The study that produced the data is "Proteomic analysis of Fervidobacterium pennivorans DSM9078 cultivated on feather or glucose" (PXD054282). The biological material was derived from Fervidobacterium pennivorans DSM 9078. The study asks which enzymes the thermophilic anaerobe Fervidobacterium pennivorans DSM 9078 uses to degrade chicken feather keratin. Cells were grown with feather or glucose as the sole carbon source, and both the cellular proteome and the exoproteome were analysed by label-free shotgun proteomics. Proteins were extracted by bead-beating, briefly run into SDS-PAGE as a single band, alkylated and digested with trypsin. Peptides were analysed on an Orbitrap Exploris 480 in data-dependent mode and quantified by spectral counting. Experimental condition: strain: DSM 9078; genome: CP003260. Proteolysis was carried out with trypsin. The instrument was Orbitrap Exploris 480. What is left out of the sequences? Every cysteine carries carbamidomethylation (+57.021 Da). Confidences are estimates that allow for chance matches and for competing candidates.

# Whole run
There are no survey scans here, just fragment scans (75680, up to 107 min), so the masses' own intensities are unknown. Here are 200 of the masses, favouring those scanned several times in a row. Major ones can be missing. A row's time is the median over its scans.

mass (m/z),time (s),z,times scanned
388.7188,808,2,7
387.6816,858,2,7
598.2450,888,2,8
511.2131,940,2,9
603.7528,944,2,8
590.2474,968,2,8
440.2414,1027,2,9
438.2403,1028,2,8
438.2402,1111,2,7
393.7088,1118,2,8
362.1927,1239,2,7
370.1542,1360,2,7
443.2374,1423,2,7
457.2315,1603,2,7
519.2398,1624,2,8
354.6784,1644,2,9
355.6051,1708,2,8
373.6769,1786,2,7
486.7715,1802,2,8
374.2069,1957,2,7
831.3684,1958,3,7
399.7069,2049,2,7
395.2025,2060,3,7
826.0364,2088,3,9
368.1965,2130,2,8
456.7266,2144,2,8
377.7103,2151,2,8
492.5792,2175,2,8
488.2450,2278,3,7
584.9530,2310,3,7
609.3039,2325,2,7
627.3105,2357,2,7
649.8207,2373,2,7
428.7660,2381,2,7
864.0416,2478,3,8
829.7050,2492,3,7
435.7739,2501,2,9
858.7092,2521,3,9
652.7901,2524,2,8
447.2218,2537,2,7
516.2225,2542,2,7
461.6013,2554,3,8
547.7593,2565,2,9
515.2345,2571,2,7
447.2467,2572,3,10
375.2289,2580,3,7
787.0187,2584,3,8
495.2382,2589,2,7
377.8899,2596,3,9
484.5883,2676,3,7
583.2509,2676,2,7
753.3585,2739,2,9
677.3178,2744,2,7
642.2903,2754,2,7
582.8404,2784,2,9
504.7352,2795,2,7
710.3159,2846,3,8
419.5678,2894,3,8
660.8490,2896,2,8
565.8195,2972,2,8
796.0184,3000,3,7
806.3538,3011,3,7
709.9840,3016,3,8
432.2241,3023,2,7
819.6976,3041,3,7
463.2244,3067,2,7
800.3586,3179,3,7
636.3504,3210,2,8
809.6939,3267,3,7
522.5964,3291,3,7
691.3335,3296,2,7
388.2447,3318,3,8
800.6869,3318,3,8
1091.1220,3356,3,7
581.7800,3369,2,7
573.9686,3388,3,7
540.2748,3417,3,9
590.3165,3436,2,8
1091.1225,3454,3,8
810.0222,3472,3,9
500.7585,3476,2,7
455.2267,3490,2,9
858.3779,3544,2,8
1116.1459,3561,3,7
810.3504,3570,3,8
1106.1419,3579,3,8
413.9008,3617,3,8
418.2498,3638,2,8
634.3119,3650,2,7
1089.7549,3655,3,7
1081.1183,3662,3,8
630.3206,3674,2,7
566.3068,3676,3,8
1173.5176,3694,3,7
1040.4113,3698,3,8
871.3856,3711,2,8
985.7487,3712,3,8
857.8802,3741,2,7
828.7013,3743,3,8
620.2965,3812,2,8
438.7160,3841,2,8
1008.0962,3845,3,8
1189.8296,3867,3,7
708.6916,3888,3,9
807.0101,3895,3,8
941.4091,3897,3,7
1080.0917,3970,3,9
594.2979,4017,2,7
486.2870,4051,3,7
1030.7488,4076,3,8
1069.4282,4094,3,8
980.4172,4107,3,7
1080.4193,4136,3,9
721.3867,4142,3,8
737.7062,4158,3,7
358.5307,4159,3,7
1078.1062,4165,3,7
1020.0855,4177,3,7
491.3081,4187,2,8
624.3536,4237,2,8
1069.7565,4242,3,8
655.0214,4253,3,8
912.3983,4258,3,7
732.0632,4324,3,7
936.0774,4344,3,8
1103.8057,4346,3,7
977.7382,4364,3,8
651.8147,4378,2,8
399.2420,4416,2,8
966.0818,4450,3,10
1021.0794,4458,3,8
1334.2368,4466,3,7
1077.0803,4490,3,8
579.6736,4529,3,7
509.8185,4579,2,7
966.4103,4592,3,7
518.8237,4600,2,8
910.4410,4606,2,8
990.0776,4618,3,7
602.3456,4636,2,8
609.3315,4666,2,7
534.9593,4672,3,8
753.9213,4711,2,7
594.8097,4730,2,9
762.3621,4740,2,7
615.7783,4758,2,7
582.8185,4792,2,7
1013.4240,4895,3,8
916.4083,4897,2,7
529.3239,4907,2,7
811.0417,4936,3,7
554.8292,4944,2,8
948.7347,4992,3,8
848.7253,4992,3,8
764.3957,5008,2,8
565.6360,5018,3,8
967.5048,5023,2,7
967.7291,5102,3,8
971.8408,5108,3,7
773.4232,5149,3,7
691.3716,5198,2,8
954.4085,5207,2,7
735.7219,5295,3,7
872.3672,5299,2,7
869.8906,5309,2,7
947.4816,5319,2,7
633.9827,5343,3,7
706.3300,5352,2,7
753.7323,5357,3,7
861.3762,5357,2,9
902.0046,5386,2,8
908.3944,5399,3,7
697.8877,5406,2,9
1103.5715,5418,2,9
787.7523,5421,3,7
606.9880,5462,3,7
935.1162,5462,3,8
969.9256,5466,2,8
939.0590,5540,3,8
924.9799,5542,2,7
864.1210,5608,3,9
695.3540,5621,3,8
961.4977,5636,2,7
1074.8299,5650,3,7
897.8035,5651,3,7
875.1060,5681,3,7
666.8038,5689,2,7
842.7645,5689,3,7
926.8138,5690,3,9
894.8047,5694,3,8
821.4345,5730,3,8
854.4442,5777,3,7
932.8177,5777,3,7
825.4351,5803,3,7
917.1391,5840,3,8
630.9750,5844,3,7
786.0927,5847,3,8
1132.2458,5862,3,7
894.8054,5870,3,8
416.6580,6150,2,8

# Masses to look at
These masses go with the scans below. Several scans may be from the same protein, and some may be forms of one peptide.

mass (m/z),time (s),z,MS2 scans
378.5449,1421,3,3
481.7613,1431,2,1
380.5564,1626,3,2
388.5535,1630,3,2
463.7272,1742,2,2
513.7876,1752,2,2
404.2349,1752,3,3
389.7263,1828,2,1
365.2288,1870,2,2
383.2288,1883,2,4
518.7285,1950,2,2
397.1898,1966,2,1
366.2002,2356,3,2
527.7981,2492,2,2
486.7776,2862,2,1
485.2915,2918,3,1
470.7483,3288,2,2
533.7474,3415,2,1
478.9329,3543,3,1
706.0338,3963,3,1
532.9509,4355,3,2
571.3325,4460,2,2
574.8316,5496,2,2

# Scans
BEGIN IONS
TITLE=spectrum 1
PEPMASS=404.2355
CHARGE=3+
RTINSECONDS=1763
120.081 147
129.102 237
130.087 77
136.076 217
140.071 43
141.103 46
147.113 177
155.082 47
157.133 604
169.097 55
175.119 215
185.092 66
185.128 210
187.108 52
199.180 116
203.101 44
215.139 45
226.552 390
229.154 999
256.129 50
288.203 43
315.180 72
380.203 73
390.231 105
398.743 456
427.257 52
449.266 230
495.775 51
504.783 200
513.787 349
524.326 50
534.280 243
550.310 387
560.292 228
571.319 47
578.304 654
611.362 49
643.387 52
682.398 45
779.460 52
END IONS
Proposed sequence: ALETPASPIRR, probability 90%
Source protein: Aminotransferase (Ferpe_1560, H9UDN4)
Assigned peaks: 175.12 = y(1) | 398.74 = y(7)++ | 449.27 = y(8)++ | 513.79 = y(9)++ | 185.13 = b(2) | 524.33 = y(4)-NH3 | 611.36 = y(5)-NH3 | 682.40 = y(6)-NH3 | 390.23 = y(7)-NH3++ | 504.78 = y(9)-H2O++ | 157.13 = a(2) | 256.13 = int. PAS

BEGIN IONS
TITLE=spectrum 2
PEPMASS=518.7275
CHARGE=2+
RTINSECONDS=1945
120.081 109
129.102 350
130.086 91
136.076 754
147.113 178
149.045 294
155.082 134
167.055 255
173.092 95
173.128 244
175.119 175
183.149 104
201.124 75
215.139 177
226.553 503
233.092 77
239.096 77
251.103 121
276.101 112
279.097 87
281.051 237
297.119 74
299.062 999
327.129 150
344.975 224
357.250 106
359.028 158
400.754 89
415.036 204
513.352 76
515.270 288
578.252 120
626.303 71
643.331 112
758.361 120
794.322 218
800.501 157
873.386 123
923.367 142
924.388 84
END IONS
Proposed sequence: YDDQPGWR, probability 99%
Source protein: Metal-dependent peptidase (Ferpe_0457, H9UAQ3)
Assigned peaks: 175.12 = y(1) | 515.27 = y(4) | 643.33 = y(5) | 758.36 = y(6) | 873.39 = y(7) | 279.10 = b(2) | 626.30 = y(5)-NH3 | 251.10 = a(2) | 136.08 = Imm-Y

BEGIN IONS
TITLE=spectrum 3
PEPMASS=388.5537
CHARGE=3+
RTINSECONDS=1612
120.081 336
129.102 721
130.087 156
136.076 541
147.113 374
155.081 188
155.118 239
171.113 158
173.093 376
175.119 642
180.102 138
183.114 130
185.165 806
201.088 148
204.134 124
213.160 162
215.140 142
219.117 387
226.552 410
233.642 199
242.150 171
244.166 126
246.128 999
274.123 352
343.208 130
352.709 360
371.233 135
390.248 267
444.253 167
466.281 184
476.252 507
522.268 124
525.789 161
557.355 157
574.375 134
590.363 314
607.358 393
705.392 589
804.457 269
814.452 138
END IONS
Proposed sequence: VIM[Oxidation]VDSISKR, probability 99%
Source protein: Aminotransferase (Ferpe_1560, H9UDN4)
Assigned peaks: 175.12 = y(1) | 390.25 = y(3) | 590.36 = y(5) | 705.39 = y(6) | 804.46 = y(7) | 476.25 = y(8)++ | 213.16 = b(2) | 444.25 = y(8)-CH4SO++ | 185.17 = a(2)

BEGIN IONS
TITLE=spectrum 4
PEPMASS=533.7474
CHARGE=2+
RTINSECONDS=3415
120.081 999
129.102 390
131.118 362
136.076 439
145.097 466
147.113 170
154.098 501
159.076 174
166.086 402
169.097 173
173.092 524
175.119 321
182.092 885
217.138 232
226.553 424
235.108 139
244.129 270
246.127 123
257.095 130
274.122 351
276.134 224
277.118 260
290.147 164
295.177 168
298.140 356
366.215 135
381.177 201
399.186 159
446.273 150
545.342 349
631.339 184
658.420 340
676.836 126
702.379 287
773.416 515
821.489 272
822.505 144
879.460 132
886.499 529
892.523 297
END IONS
Proposed sequence: LCPAETTQF, probability 50%
Source protein: Aminotransferase (Ferpe_1560, H9UDN4), if the peptide is right
Assigned peaks: 166.09 = y(1) | 274.12 = b(2) | 276.13 = y(2)-H2O | 277.12 = y(2)-NH3 | 246.13 = a(2) | 120.08 = Imm-F

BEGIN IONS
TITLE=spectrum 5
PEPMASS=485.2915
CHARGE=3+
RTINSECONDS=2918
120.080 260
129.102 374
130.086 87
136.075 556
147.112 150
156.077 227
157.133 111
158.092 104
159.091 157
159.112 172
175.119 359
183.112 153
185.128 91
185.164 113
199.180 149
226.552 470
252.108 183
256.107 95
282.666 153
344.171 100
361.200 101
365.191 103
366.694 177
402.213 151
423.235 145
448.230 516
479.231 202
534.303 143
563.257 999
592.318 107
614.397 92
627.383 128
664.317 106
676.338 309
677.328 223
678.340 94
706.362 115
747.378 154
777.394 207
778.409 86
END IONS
Proposed sequence: RRELGEVLNVIR, probability 90%
Source protein: DUF2179 domain-containing protein (Ferpe_0217, H9UA25)
Assigned peaks: 175.12 = y(1) | 614.40 = y(5) | 534.30 = b(9)++ | 158.09 = y(1)-NH3

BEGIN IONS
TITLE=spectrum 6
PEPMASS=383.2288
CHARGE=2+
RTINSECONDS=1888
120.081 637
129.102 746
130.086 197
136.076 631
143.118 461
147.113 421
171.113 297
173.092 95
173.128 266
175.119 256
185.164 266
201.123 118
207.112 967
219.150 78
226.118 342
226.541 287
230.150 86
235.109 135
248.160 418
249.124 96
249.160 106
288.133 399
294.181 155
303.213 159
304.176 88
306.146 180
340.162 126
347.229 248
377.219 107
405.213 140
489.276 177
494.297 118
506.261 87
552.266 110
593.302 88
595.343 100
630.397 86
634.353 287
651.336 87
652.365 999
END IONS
Proposed sequence: IGTFVTK, probability 99%
Source protein: Aminotransferase (Ferpe_1560, H9UDN4)
Assigned peaks: 147.11 = y(1) | 248.16 = y(2) | 347.23 = y(3) | 494.30 = y(4) | 595.34 = y(5) | 652.37 = y(6) | 171.11 = b(2) | 129.10 = y(1)-H2O | 130.09 = y(1)-NH3 | 230.15 = y(2)-H2O | 634.35 = y(6)-H2O | 143.12 = a(2) | 173.13 = int. VT-CO | 201.12 = int. VT | 249.12 = int. TF | 288.13 = int. GTF-H2O | 306.15 = int. GTF | 405.21 = int. GTFV | 120.08 = Imm-F

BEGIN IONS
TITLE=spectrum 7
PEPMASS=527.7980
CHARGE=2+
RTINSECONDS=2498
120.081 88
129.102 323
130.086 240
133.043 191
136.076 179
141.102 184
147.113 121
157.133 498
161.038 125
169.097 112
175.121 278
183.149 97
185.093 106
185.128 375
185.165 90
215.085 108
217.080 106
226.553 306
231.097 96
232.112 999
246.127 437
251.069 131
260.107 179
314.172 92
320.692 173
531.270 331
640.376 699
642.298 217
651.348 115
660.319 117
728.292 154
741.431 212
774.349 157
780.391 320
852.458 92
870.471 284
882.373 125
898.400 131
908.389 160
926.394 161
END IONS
Relative to scan 1, the neutral mass is about 156.10 Da lighter. Recurring here: scan 1's b(2) and y(1). Shifted by that mass, divided by the ion's charge: that scan's y(7)++ to 320.69 (y(6)++ here).
Proposed sequence: ALETPASPIR, probability 90%
Source protein: Aminotransferase (Ferpe_1560, H9UDN4)
Assigned peaks: 175.12 = y(1) | 640.38 = y(6) | 320.69 = y(6)++ | 741.43 = y(7) | 870.47 = y(8) | 185.13 = b(2) | 314.17 = b(3) | 852.46 = y(8)-H2O | 157.13 = a(2)

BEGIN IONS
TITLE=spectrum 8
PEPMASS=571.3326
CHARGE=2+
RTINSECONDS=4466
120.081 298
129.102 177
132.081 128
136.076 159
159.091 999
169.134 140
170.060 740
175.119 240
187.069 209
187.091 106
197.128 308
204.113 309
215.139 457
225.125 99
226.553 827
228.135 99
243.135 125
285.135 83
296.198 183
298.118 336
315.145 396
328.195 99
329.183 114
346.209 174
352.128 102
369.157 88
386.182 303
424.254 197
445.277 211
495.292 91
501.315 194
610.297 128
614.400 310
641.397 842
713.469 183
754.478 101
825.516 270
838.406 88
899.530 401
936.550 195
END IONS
Proposed sequence: ELGEVLNVIR, probability 99%
Source protein: DUF2179 domain-containing protein (Ferpe_0217, H9UA25)
Assigned peaks: 175.12 = y(1) | 501.32 = y(4) | 614.40 = y(5) | 713.47 = y(6) | 899.53 = y(8) | 243.14 = b(2) | 225.13 = b(2)-H2O | 215.14 = a(2)

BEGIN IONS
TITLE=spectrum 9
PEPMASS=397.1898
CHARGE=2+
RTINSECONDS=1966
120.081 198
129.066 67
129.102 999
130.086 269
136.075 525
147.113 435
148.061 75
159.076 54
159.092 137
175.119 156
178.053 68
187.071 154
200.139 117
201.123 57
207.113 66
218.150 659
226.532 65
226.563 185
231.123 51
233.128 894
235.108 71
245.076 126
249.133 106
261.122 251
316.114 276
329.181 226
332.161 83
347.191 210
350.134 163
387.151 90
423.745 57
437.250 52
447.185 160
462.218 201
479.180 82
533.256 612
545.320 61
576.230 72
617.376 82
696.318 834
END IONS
Proposed sequence: PYADEAK, probability 99%
Source protein: Aminotransferase (Ferpe_1560, H9UDN4)
Assigned peaks: 147.11 = y(1) | 218.15 = y(2) | 347.19 = y(3) | 462.22 = y(4) | 533.26 = y(5) | 696.32 = y(6) | 261.12 = b(2) | 332.16 = b(3) | 447.19 = b(4) | 576.23 = b(5) | 129.10 = y(1)-H2O | 130.09 = y(1)-NH3 | 200.14 = y(2)-H2O | 201.12 = y(2)-NH3 | 329.18 = y(3)-H2O | 233.13 = a(2) | 159.08 = int. AD-CO | 187.07 = int. AD | 207.11 = int. YA-CO | 235.11 = int. YA | 245.08 = int. DE | 316.11 = int. ADE | 350.13 = int. YAD | 387.15 = int. ADEA | 136.08 = Imm-Y

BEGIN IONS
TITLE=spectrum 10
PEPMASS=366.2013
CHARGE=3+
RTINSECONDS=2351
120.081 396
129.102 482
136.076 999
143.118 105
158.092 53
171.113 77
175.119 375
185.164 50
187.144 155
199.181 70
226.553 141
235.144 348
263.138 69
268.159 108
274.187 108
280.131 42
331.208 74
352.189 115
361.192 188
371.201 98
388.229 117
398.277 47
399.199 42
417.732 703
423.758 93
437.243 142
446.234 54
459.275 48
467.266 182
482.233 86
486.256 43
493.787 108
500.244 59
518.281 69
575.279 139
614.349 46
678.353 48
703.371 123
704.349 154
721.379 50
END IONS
Proposed sequence: YVLGEGFRR, probability 90%
Source protein: DUF2179 domain-containing protein (Ferpe_0217, H9UA25)
Assigned peaks: 175.12 = y(1) | 268.16 = y(4)++ | 721.38 = y(6) | 361.19 = y(6)++ | 417.73 = y(7)++ | 467.27 = y(8)++ | 263.14 = b(2) | 158.09 = y(1)-NH3 | 518.28 = y(4)-NH3 | 704.35 = y(6)-NH3 | 352.19 = y(6)-H2O++ | 235.14 = a(2) | 143.12 = int. LG-CO | 171.11 = int. LG | 120.08 = Imm-F | 136.08 = Imm-Y

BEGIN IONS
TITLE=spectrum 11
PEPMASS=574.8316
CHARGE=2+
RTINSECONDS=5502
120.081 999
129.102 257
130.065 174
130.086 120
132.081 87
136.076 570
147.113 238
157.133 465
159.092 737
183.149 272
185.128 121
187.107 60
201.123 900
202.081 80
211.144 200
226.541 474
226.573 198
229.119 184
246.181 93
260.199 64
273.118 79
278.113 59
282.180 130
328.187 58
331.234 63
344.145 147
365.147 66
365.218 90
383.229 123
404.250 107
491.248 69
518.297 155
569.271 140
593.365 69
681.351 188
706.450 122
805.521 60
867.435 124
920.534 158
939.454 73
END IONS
Proposed sequence: DIDVLYVALK, probability 99%
Source protein: DUF2179 domain-containing protein (Ferpe_0217, H9UA25)
Assigned peaks: 147.11 = y(1) | 260.20 = y(2) | 331.23 = y(3) | 593.37 = y(5) | 706.45 = y(6) | 805.52 = y(7) | 920.53 = y(8) | 229.12 = b(2) | 344.15 = b(3) | 129.10 = y(1)-H2O | 130.09 = y(1)-NH3 | 201.12 = a(2) | 328.19 = int. IDV | 491.25 = int. DVLY | 136.08 = Imm-Y

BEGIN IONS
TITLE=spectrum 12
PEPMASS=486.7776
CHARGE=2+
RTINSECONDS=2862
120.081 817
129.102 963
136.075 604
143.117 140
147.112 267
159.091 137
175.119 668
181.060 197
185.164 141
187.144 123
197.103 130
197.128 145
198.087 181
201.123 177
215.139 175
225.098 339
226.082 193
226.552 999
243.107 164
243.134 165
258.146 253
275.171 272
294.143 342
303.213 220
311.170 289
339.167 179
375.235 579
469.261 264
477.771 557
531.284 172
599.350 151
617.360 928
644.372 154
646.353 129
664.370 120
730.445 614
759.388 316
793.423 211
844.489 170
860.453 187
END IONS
Proposed sequence: QNIELSIR, probability 99%
Source protein: Metal-dependent peptidase (Ferpe_0457, H9UAQ3)
Assigned peaks: 175.12 = y(1) | 375.24 = y(3) | 617.36 = y(5) | 730.45 = y(6) | 844.49 = y(7) | 243.11 = b(2) | 599.35 = y(5)-H2O | 225.10 = b(2)-H2O | 226.08 = b(2)-NH3 | 339.17 = b(3)-NH3 | 477.77 = p-H2O++

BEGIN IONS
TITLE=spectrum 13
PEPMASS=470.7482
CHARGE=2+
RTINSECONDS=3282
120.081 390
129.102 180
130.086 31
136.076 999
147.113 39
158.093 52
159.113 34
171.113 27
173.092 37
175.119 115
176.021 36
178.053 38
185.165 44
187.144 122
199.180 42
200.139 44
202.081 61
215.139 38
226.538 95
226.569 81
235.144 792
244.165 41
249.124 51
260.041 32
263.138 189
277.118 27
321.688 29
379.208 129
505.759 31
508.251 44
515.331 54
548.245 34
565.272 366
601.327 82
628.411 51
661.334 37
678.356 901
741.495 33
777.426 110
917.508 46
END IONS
Against scan 10, the neutral mass is about 156.10 Da lighter. Recurring here: that scan's b(2) and y(1). Shifted by that mass: scan 10's y(6) to 565.27 (y(5) here).
Proposed sequence: YVLGEGFR, probability 99%
Source protein: DUF2179 domain-containing protein (Ferpe_0217, H9UA25)
Assigned peaks: 175.12 = y(1) | 379.21 = y(3) | 508.25 = y(4) | 565.27 = y(5) | 678.36 = y(6) | 777.43 = y(7) | 263.14 = b(2) | 158.09 = y(1)-NH3 | 548.25 = y(5)-NH3 | 661.33 = y(6)-NH3 | 235.14 = a(2) | 171.11 = int. LG | 120.08 = Imm-F | 136.08 = Imm-Y

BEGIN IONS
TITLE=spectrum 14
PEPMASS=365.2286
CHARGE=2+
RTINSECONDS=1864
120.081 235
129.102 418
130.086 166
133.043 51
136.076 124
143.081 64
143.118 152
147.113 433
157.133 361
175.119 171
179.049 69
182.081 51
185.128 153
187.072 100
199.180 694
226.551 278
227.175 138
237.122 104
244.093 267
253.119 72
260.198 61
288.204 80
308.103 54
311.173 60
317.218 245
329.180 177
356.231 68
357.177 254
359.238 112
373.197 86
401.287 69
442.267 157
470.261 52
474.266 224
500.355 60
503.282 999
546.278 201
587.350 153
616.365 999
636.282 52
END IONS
Proposed sequence: ILGEGIK, probability 95%
Source protein: Aminotransferase (Ferpe_1560, H9UDN4)
Assigned peaks: 147.11 = y(1) | 260.20 = y(2) | 317.22 = y(3) | 503.28 = y(5) | 616.37 = y(6) | 227.18 = b(2) | 470.26 = b(5) | 129.10 = y(1)-H2O | 130.09 = y(1)-NH3 | 199.18 = a(2) | 442.27 = a(5) | 187.07 = int. GE | 244.09 = int. GEG | 357.18 = int. LGEG

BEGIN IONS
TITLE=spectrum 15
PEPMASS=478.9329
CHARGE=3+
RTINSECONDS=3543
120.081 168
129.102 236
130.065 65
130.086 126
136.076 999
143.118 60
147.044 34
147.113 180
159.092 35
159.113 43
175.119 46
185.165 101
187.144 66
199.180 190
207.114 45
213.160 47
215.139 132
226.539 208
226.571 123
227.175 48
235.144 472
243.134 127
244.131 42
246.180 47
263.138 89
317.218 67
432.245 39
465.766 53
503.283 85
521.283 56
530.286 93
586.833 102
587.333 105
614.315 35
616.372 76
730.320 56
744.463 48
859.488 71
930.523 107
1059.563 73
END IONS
Proposed sequence: YVLEADKLADAVK, probability 99%
Source protein: Aminotransferase (Ferpe_1560, H9UDN4)
Assigned peaks: 147.11 = y(1) | 246.18 = y(2) | 317.22 = y(3) | 159.11 = y(3)++ | 432.25 = y(4) | 503.28 = y(5) | 616.37 = y(6) | 744.46 = y(7) | 859.49 = y(8) | 930.52 = y(9) | 465.77 = y(9)++ | 1059.56 = y(10) | 530.29 = y(10)++ | 586.83 = y(11)++ | 263.14 = b(2) | 129.10 = y(1)-H2O | 130.09 = y(1)-NH3 | 521.28 = y(10)-H2O++ | 235.14 = a(2) | 185.17 = int. VL-CO | 213.16 = int. VL | 215.14 = int. LE-CO | 243.13 = int. LE | 244.13 = int. DK | 136.08 = Imm-Y | 587.33 = y(11)++ iso1

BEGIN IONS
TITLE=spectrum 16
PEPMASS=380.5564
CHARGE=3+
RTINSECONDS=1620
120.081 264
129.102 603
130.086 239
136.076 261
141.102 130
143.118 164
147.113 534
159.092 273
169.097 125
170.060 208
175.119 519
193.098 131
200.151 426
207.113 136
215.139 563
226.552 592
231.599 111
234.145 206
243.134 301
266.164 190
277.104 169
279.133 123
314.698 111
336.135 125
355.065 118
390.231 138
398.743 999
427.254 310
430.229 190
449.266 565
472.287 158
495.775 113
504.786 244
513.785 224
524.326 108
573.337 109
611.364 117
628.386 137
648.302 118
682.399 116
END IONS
Against scan 1, the neutral mass is about 71.04 Da lighter. Recurring here: scan 1's y(1), y(7)++, y(8)++ and y(9)++.
Proposed sequence: LETPASPIRR, probability 99%
Source protein: Aminotransferase (Ferpe_1560, H9UDN4)
Assigned peaks: 175.12 = y(1) | 628.39 = y(5) | 314.70 = y(5)++ | 398.74 = y(7)++ | 266.16 = y(7)+++ | 449.27 = y(8)++ | 513.79 = y(9)++ | 243.13 = b(2) | 524.33 = y(4)-NH3 | 611.36 = y(5)-NH3 | 682.40 = y(6)-NH3 | 390.23 = y(7)-NH3++ | 504.79 = y(9)-H2O++ | 215.14 = a(2) | 141.10 = int. PA-CO | 169.10 = int. PA

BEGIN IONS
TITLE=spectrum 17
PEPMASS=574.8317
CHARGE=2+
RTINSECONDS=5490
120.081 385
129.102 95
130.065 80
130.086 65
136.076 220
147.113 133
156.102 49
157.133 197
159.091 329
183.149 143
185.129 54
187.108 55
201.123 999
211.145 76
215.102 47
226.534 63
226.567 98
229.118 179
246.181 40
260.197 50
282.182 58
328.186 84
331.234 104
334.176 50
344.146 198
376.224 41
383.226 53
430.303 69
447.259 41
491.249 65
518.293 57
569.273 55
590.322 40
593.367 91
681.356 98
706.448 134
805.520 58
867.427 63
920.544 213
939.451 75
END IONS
The same precursor as scan 11 and at about the same time. The peaks in common include that scan's b(3), y(1), y(2), y(3), y(5), y(6), y(7) and y(8).
Proposed sequence: DIDVLYVALK, probability 99%
Source protein: DUF2179 domain-containing protein (Ferpe_0217, H9UA25)
Assigned peaks: 147.11 = y(1) | 260.20 = y(2) | 331.23 = y(3) | 430.30 = y(4) | 593.37 = y(5) | 706.45 = y(6) | 805.52 = y(7) | 920.54 = y(8) | 229.12 = b(2) | 344.15 = b(3) | 129.10 = y(1)-H2O | 130.09 = y(1)-NH3 | 201.12 = a(2) | 157.13 = int. AL-CO | 185.13 = int. AL | 187.11 = int. DV-CO | 215.10 = int. DV | 328.19 = int. IDV | 334.18 = int. YVA | 376.22 = int. VLY | 447.26 = int. LYVA | 491.25 = int. DVLY | 136.08 = Imm-Y

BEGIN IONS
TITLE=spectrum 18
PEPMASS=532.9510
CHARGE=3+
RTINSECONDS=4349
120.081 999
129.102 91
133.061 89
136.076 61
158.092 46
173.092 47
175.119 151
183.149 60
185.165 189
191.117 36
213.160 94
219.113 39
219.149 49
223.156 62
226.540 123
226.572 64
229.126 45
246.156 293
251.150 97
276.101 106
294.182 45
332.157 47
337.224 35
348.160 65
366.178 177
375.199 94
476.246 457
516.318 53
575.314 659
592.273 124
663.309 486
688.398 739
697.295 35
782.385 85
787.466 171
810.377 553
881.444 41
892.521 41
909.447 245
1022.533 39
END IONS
Proposed sequence: HIDPEAFVIVTEAR, probability 99%
Source protein: DUF2179 domain-containing protein (Ferpe_0217, H9UA25)
Assigned peaks: 175.12 = y(1) | 246.16 = y(2) | 375.20 = y(3) | 476.25 = y(4) | 575.31 = y(5) | 688.40 = y(6) | 787.47 = y(7) | 251.15 = b(2) | 366.18 = b(3) | 592.27 = b(5) | 663.31 = b(6) | 332.16 = b(6)++ | 810.38 = b(7) | 909.45 = b(8) | 1022.53 = b(9) | 158.09 = y(1)-NH3 | 223.16 = a(2) | 782.39 = a(7) | 185.17 = int. VI-CO | 191.12 = int. AF-CO | 213.16 = int. VI | 219.11 = int. AF | 120.08 = Imm-F

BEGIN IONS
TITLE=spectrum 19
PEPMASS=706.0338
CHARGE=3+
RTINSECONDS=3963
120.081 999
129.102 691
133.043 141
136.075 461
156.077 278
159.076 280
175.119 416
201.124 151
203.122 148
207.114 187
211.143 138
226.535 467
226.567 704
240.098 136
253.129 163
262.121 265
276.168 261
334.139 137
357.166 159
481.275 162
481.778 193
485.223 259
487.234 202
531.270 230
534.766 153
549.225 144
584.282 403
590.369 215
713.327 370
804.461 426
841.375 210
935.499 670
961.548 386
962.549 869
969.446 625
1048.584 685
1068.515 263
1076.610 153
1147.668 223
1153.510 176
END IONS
Against scan 3, this peptide measures about 952.44 Da heavier. Shared peaks include that scan's y(1), y(5) and y(7).
Proposed sequence: HFEGIEQQVIMVDSISKR, probability 99%
Source protein: Aminotransferase (Ferpe_1560, H9UDN4)
Assigned peaks: 175.12 = y(1) | 590.37 = y(5) | 804.46 = y(7) | 935.50 = y(8) | 1048.58 = y(9) | 1147.67 = y(10) | 584.28 = b(5) | 713.33 = b(6) | 357.17 = b(6)++ | 841.38 = b(7) | 969.45 = b(8) | 485.22 = b(8)++ | 1068.52 = b(9) | 534.77 = b(9)++ | 201.12 = int. SI | 334.14 = int. FEG | 120.08 = Imm-F

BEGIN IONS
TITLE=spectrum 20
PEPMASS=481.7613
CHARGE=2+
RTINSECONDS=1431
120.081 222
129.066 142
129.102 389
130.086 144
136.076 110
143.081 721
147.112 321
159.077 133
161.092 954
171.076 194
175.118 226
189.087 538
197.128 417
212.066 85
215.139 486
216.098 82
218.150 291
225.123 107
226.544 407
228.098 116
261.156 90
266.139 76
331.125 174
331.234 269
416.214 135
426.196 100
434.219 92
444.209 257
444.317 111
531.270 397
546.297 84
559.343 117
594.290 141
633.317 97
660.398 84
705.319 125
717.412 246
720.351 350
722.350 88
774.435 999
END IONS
Proposed sequence: STGGTDIIAK, probability 99%
Source protein: DUF2179 domain-containing protein (Ferpe_0217, H9UA25)
Assigned peaks: 147.11 = y(1) | 218.15 = y(2) | 331.23 = y(3) | 444.32 = y(4) | 559.34 = y(5) | 660.40 = y(6) | 717.41 = y(7) | 774.44 = y(8) | 189.09 = b(2) | 129.10 = y(1)-H2O | 130.09 = y(1)-NH3 | 171.08 = b(2)-H2O | 228.10 = b(3)-H2O | 161.09 = a(2) | 159.08 = int. TG | 216.10 = int. TGG | 331.13 = int. GGTD

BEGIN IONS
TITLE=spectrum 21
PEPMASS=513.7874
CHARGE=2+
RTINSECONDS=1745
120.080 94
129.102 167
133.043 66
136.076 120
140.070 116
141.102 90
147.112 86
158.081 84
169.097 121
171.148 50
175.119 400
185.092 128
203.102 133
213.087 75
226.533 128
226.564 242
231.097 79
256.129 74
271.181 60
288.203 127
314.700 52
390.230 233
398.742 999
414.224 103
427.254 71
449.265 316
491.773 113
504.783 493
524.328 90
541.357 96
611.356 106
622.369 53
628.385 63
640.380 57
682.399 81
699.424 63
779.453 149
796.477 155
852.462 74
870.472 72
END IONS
Relative to scan 16, the neutral mass is about 113.09 Da lighter. Recurring here: scan 16's y(1), y(5), y(5)++, y(7)++ and y(8)++.
Proposed sequence: ETPASPIRR, probability 99%
Source protein: Aminotransferase (Ferpe_1560, H9UDN4)
Assigned peaks: 175.12 = y(1) | 541.36 = y(4) | 271.18 = y(4)++ | 628.39 = y(5) | 314.70 = y(5)++ | 699.42 = y(6) | 796.48 = y(7) | 398.74 = y(7)++ | 449.27 = y(8)++ | 231.10 = b(2) | 852.46 = b(8) | 524.33 = y(4)-NH3 | 611.36 = y(5)-NH3 | 682.40 = y(6)-NH3 | 779.45 = y(7)-NH3 | 390.23 = y(7)-NH3++ | 213.09 = b(2)-H2O | 203.10 = a(2) | 504.78 = p-H2O++ | 141.10 = int. PA-CO | 169.10 = int. PA | 185.09 = int. SP | 256.13 = int. PAS | 622.37 = int. PASPIR

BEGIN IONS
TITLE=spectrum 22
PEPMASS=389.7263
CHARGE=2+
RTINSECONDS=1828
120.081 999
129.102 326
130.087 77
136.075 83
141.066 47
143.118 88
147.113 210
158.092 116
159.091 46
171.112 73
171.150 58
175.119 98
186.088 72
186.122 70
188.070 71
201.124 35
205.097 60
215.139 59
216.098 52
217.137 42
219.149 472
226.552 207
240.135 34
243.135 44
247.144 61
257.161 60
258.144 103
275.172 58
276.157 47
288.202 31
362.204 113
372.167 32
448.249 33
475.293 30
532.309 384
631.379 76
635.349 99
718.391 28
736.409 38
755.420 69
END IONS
Proposed sequence: FVGLSQK, probability 99%
Source protein: Metal-dependent peptidase (Ferpe_0457, H9UAQ3)
Assigned peaks: 147.11 = y(1) | 275.17 = y(2) | 362.20 = y(3) | 475.29 = y(4) | 532.31 = y(5) | 631.38 = y(6) | 247.14 = b(2) | 129.10 = y(1)-H2O | 130.09 = y(1)-NH3 | 257.16 = y(2)-H2O | 258.14 = y(2)-NH3 | 219.15 = a(2) | 143.12 = int. GL-CO | 171.11 = int. GL | 201.12 = int. LS | 216.10 = int. SQ | 120.08 = Imm-F

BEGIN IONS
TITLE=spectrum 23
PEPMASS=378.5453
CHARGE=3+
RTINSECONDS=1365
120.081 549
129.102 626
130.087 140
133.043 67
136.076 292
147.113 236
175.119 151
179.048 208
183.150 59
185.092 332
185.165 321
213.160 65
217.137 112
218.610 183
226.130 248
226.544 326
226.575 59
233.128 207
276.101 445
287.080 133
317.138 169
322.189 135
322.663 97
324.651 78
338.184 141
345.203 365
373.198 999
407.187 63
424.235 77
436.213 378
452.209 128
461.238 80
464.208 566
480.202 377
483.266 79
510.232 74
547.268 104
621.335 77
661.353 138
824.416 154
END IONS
Proposed sequence: LVPYADEAKK, probability 90%
Source protein: Aminotransferase (Ferpe_1560, H9UDN4)
Assigned peaks: 147.11 = y(1) | 661.35 = y(6) | 824.42 = y(7) | 461.24 = y(8)++ | 213.16 = b(2) | 129.10 = y(1)-H2O | 130.09 = y(1)-NH3 | 322.66 = y(6)-NH3++ | 185.17 = a(2) | 136.08 = Imm-Y

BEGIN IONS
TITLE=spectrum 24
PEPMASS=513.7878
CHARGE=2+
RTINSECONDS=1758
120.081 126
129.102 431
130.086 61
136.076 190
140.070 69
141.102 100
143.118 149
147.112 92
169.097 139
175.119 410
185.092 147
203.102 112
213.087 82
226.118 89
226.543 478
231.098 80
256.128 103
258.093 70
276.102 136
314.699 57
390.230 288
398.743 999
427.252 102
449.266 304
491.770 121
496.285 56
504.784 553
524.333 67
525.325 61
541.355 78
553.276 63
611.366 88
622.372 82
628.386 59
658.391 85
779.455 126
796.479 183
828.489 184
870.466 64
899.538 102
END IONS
The same precursor as scan 21 and at about the same time. The peaks in common include that scan's b(2), y(1), y(4), y(5), y(5)++, y(7), y(7)++ and y(8)++.
Proposed sequence: ETPASPIRR, probability 99%
Source protein: Aminotransferase (Ferpe_1560, H9UDN4)
Assigned peaks: 175.12 = y(1) | 541.36 = y(4) | 628.39 = y(5) | 314.70 = y(5)++ | 796.48 = y(7) | 398.74 = y(7)++ | 449.27 = y(8)++ | 231.10 = b(2) | 524.33 = y(4)-NH3 | 611.37 = y(5)-NH3 | 779.46 = y(7)-NH3 | 390.23 = y(7)-NH3++ | 213.09 = b(2)-H2O | 203.10 = a(2) | 504.78 = p-H2O++ | 141.10 = int. PA-CO | 169.10 = int. PA | 185.09 = int. SP | 256.13 = int. PAS

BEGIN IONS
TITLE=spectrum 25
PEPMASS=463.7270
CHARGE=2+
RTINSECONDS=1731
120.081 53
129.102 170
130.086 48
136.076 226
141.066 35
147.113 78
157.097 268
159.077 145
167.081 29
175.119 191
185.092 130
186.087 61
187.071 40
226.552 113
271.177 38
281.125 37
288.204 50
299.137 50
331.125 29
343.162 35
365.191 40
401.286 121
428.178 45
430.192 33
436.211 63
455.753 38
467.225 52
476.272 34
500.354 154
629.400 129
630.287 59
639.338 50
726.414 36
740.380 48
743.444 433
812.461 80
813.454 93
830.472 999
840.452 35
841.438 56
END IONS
Proposed sequence: DATYESLK, probability 98%
Source protein: Aminotransferase (Ferpe_1560, H9UDN4)
Assigned peaks: 147.11 = y(1) | 476.27 = y(4) | 639.34 = y(5) | 740.38 = y(6) | 187.07 = b(2) | 129.10 = y(1)-H2O | 130.09 = y(1)-NH3 | 159.08 = a(2) | 136.08 = Imm-Y
Likely co-fragmented peptide: PSNEVIIR, 2+, precursor 464.27. Ions: 175.12 = y(1) | 185.09 = b(2) | 288.20 = y(2) | 299.14 = b(3) | 401.29 = y(3) | 428.18 = b(4) | 500.35 = y(4) | 629.40 = y(5) | 743.44 = y(6) | 830.47 = y(7)

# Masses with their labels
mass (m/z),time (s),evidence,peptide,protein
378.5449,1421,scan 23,LVPYADEAKK,Aminotransferase (H9UDN4)
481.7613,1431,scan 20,STGGTDIIAK,DUF2179 domain-containing protein (H9UA25)
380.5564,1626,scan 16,LETPASPIRR,Aminotransferase (H9UDN4)
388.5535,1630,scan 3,VIM[Oxidation]VDSISKR,Aminotransferase (H9UDN4)
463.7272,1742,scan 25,DATYESLK,Aminotransferase (H9UDN4)
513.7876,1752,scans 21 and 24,ETPASPIRR,Aminotransferase (H9UDN4)
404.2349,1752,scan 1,ALETPASPIRR,Aminotransferase (H9UDN4)
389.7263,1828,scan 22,FVGLSQK,Metal-dependent peptidase (H9UAQ3)
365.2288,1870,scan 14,ILGEGIK,Aminotransferase (H9UDN4)
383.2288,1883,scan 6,IGTFVTK,Aminotransferase (H9UDN4)
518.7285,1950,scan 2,YDDQPGWR,Metal-dependent peptidase (H9UAQ3)
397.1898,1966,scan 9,PYADEAK,Aminotransferase (H9UDN4)
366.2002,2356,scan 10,YVLGEGFRR,DUF2179 domain-containing protein (H9UA25)
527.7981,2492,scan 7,ALETPASPIR,Aminotransferase (H9UDN4)
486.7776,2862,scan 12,QNIELSIR,Metal-dependent peptidase (H9UAQ3)
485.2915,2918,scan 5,RRELGEVLNVIR,DUF2179 domain-containing protein (H9UA25)
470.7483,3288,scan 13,YVLGEGFR,DUF2179 domain-containing protein (H9UA25)
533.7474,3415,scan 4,LCPAETTQF (uncertain),"Aminotransferase (H9UDN4), if the peptide is right"
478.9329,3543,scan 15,YVLEADKLADAVK,Aminotransferase (H9UDN4)
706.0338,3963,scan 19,HFEGIEQQVIMVDSISKR,Aminotransferase (H9UDN4)
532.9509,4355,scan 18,HIDPEAFVIVTEAR,DUF2179 domain-containing protein (H9UA25)
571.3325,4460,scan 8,ELGEVLNVIR,DUF2179 domain-containing protein (H9UA25)
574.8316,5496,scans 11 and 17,DIDVLYVALK,DUF2179 domain-containing protein (H9UA25)

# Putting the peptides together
- Scans 1, 3, 6, 7, 9, 14, 15, 16, 19, 21, 23, 24 and 25: 12 peptides of Aminotransferase (Ferpe_1560, H9UDN4). These scans cover residues 9-29, 221-238, 246-252, 301-308 and 374-393 of its 399 residues. Scan 4 may belong here too.
- Scans 2, 12 and 22: 3 peptides of Metal-dependent peptidase (Ferpe_0457, H9UAQ3). These scans cover residues 211-218, 231-237 and 251-258 of its 390 residues.
- Scans 5, 8, 10, 11, 13, 17, 18 and 20: 7 peptides of DUF2179 domain-containing protein (Ferpe_0217, H9UA25). These scans cover residues 140-149 and 245-289 of its 294 residues.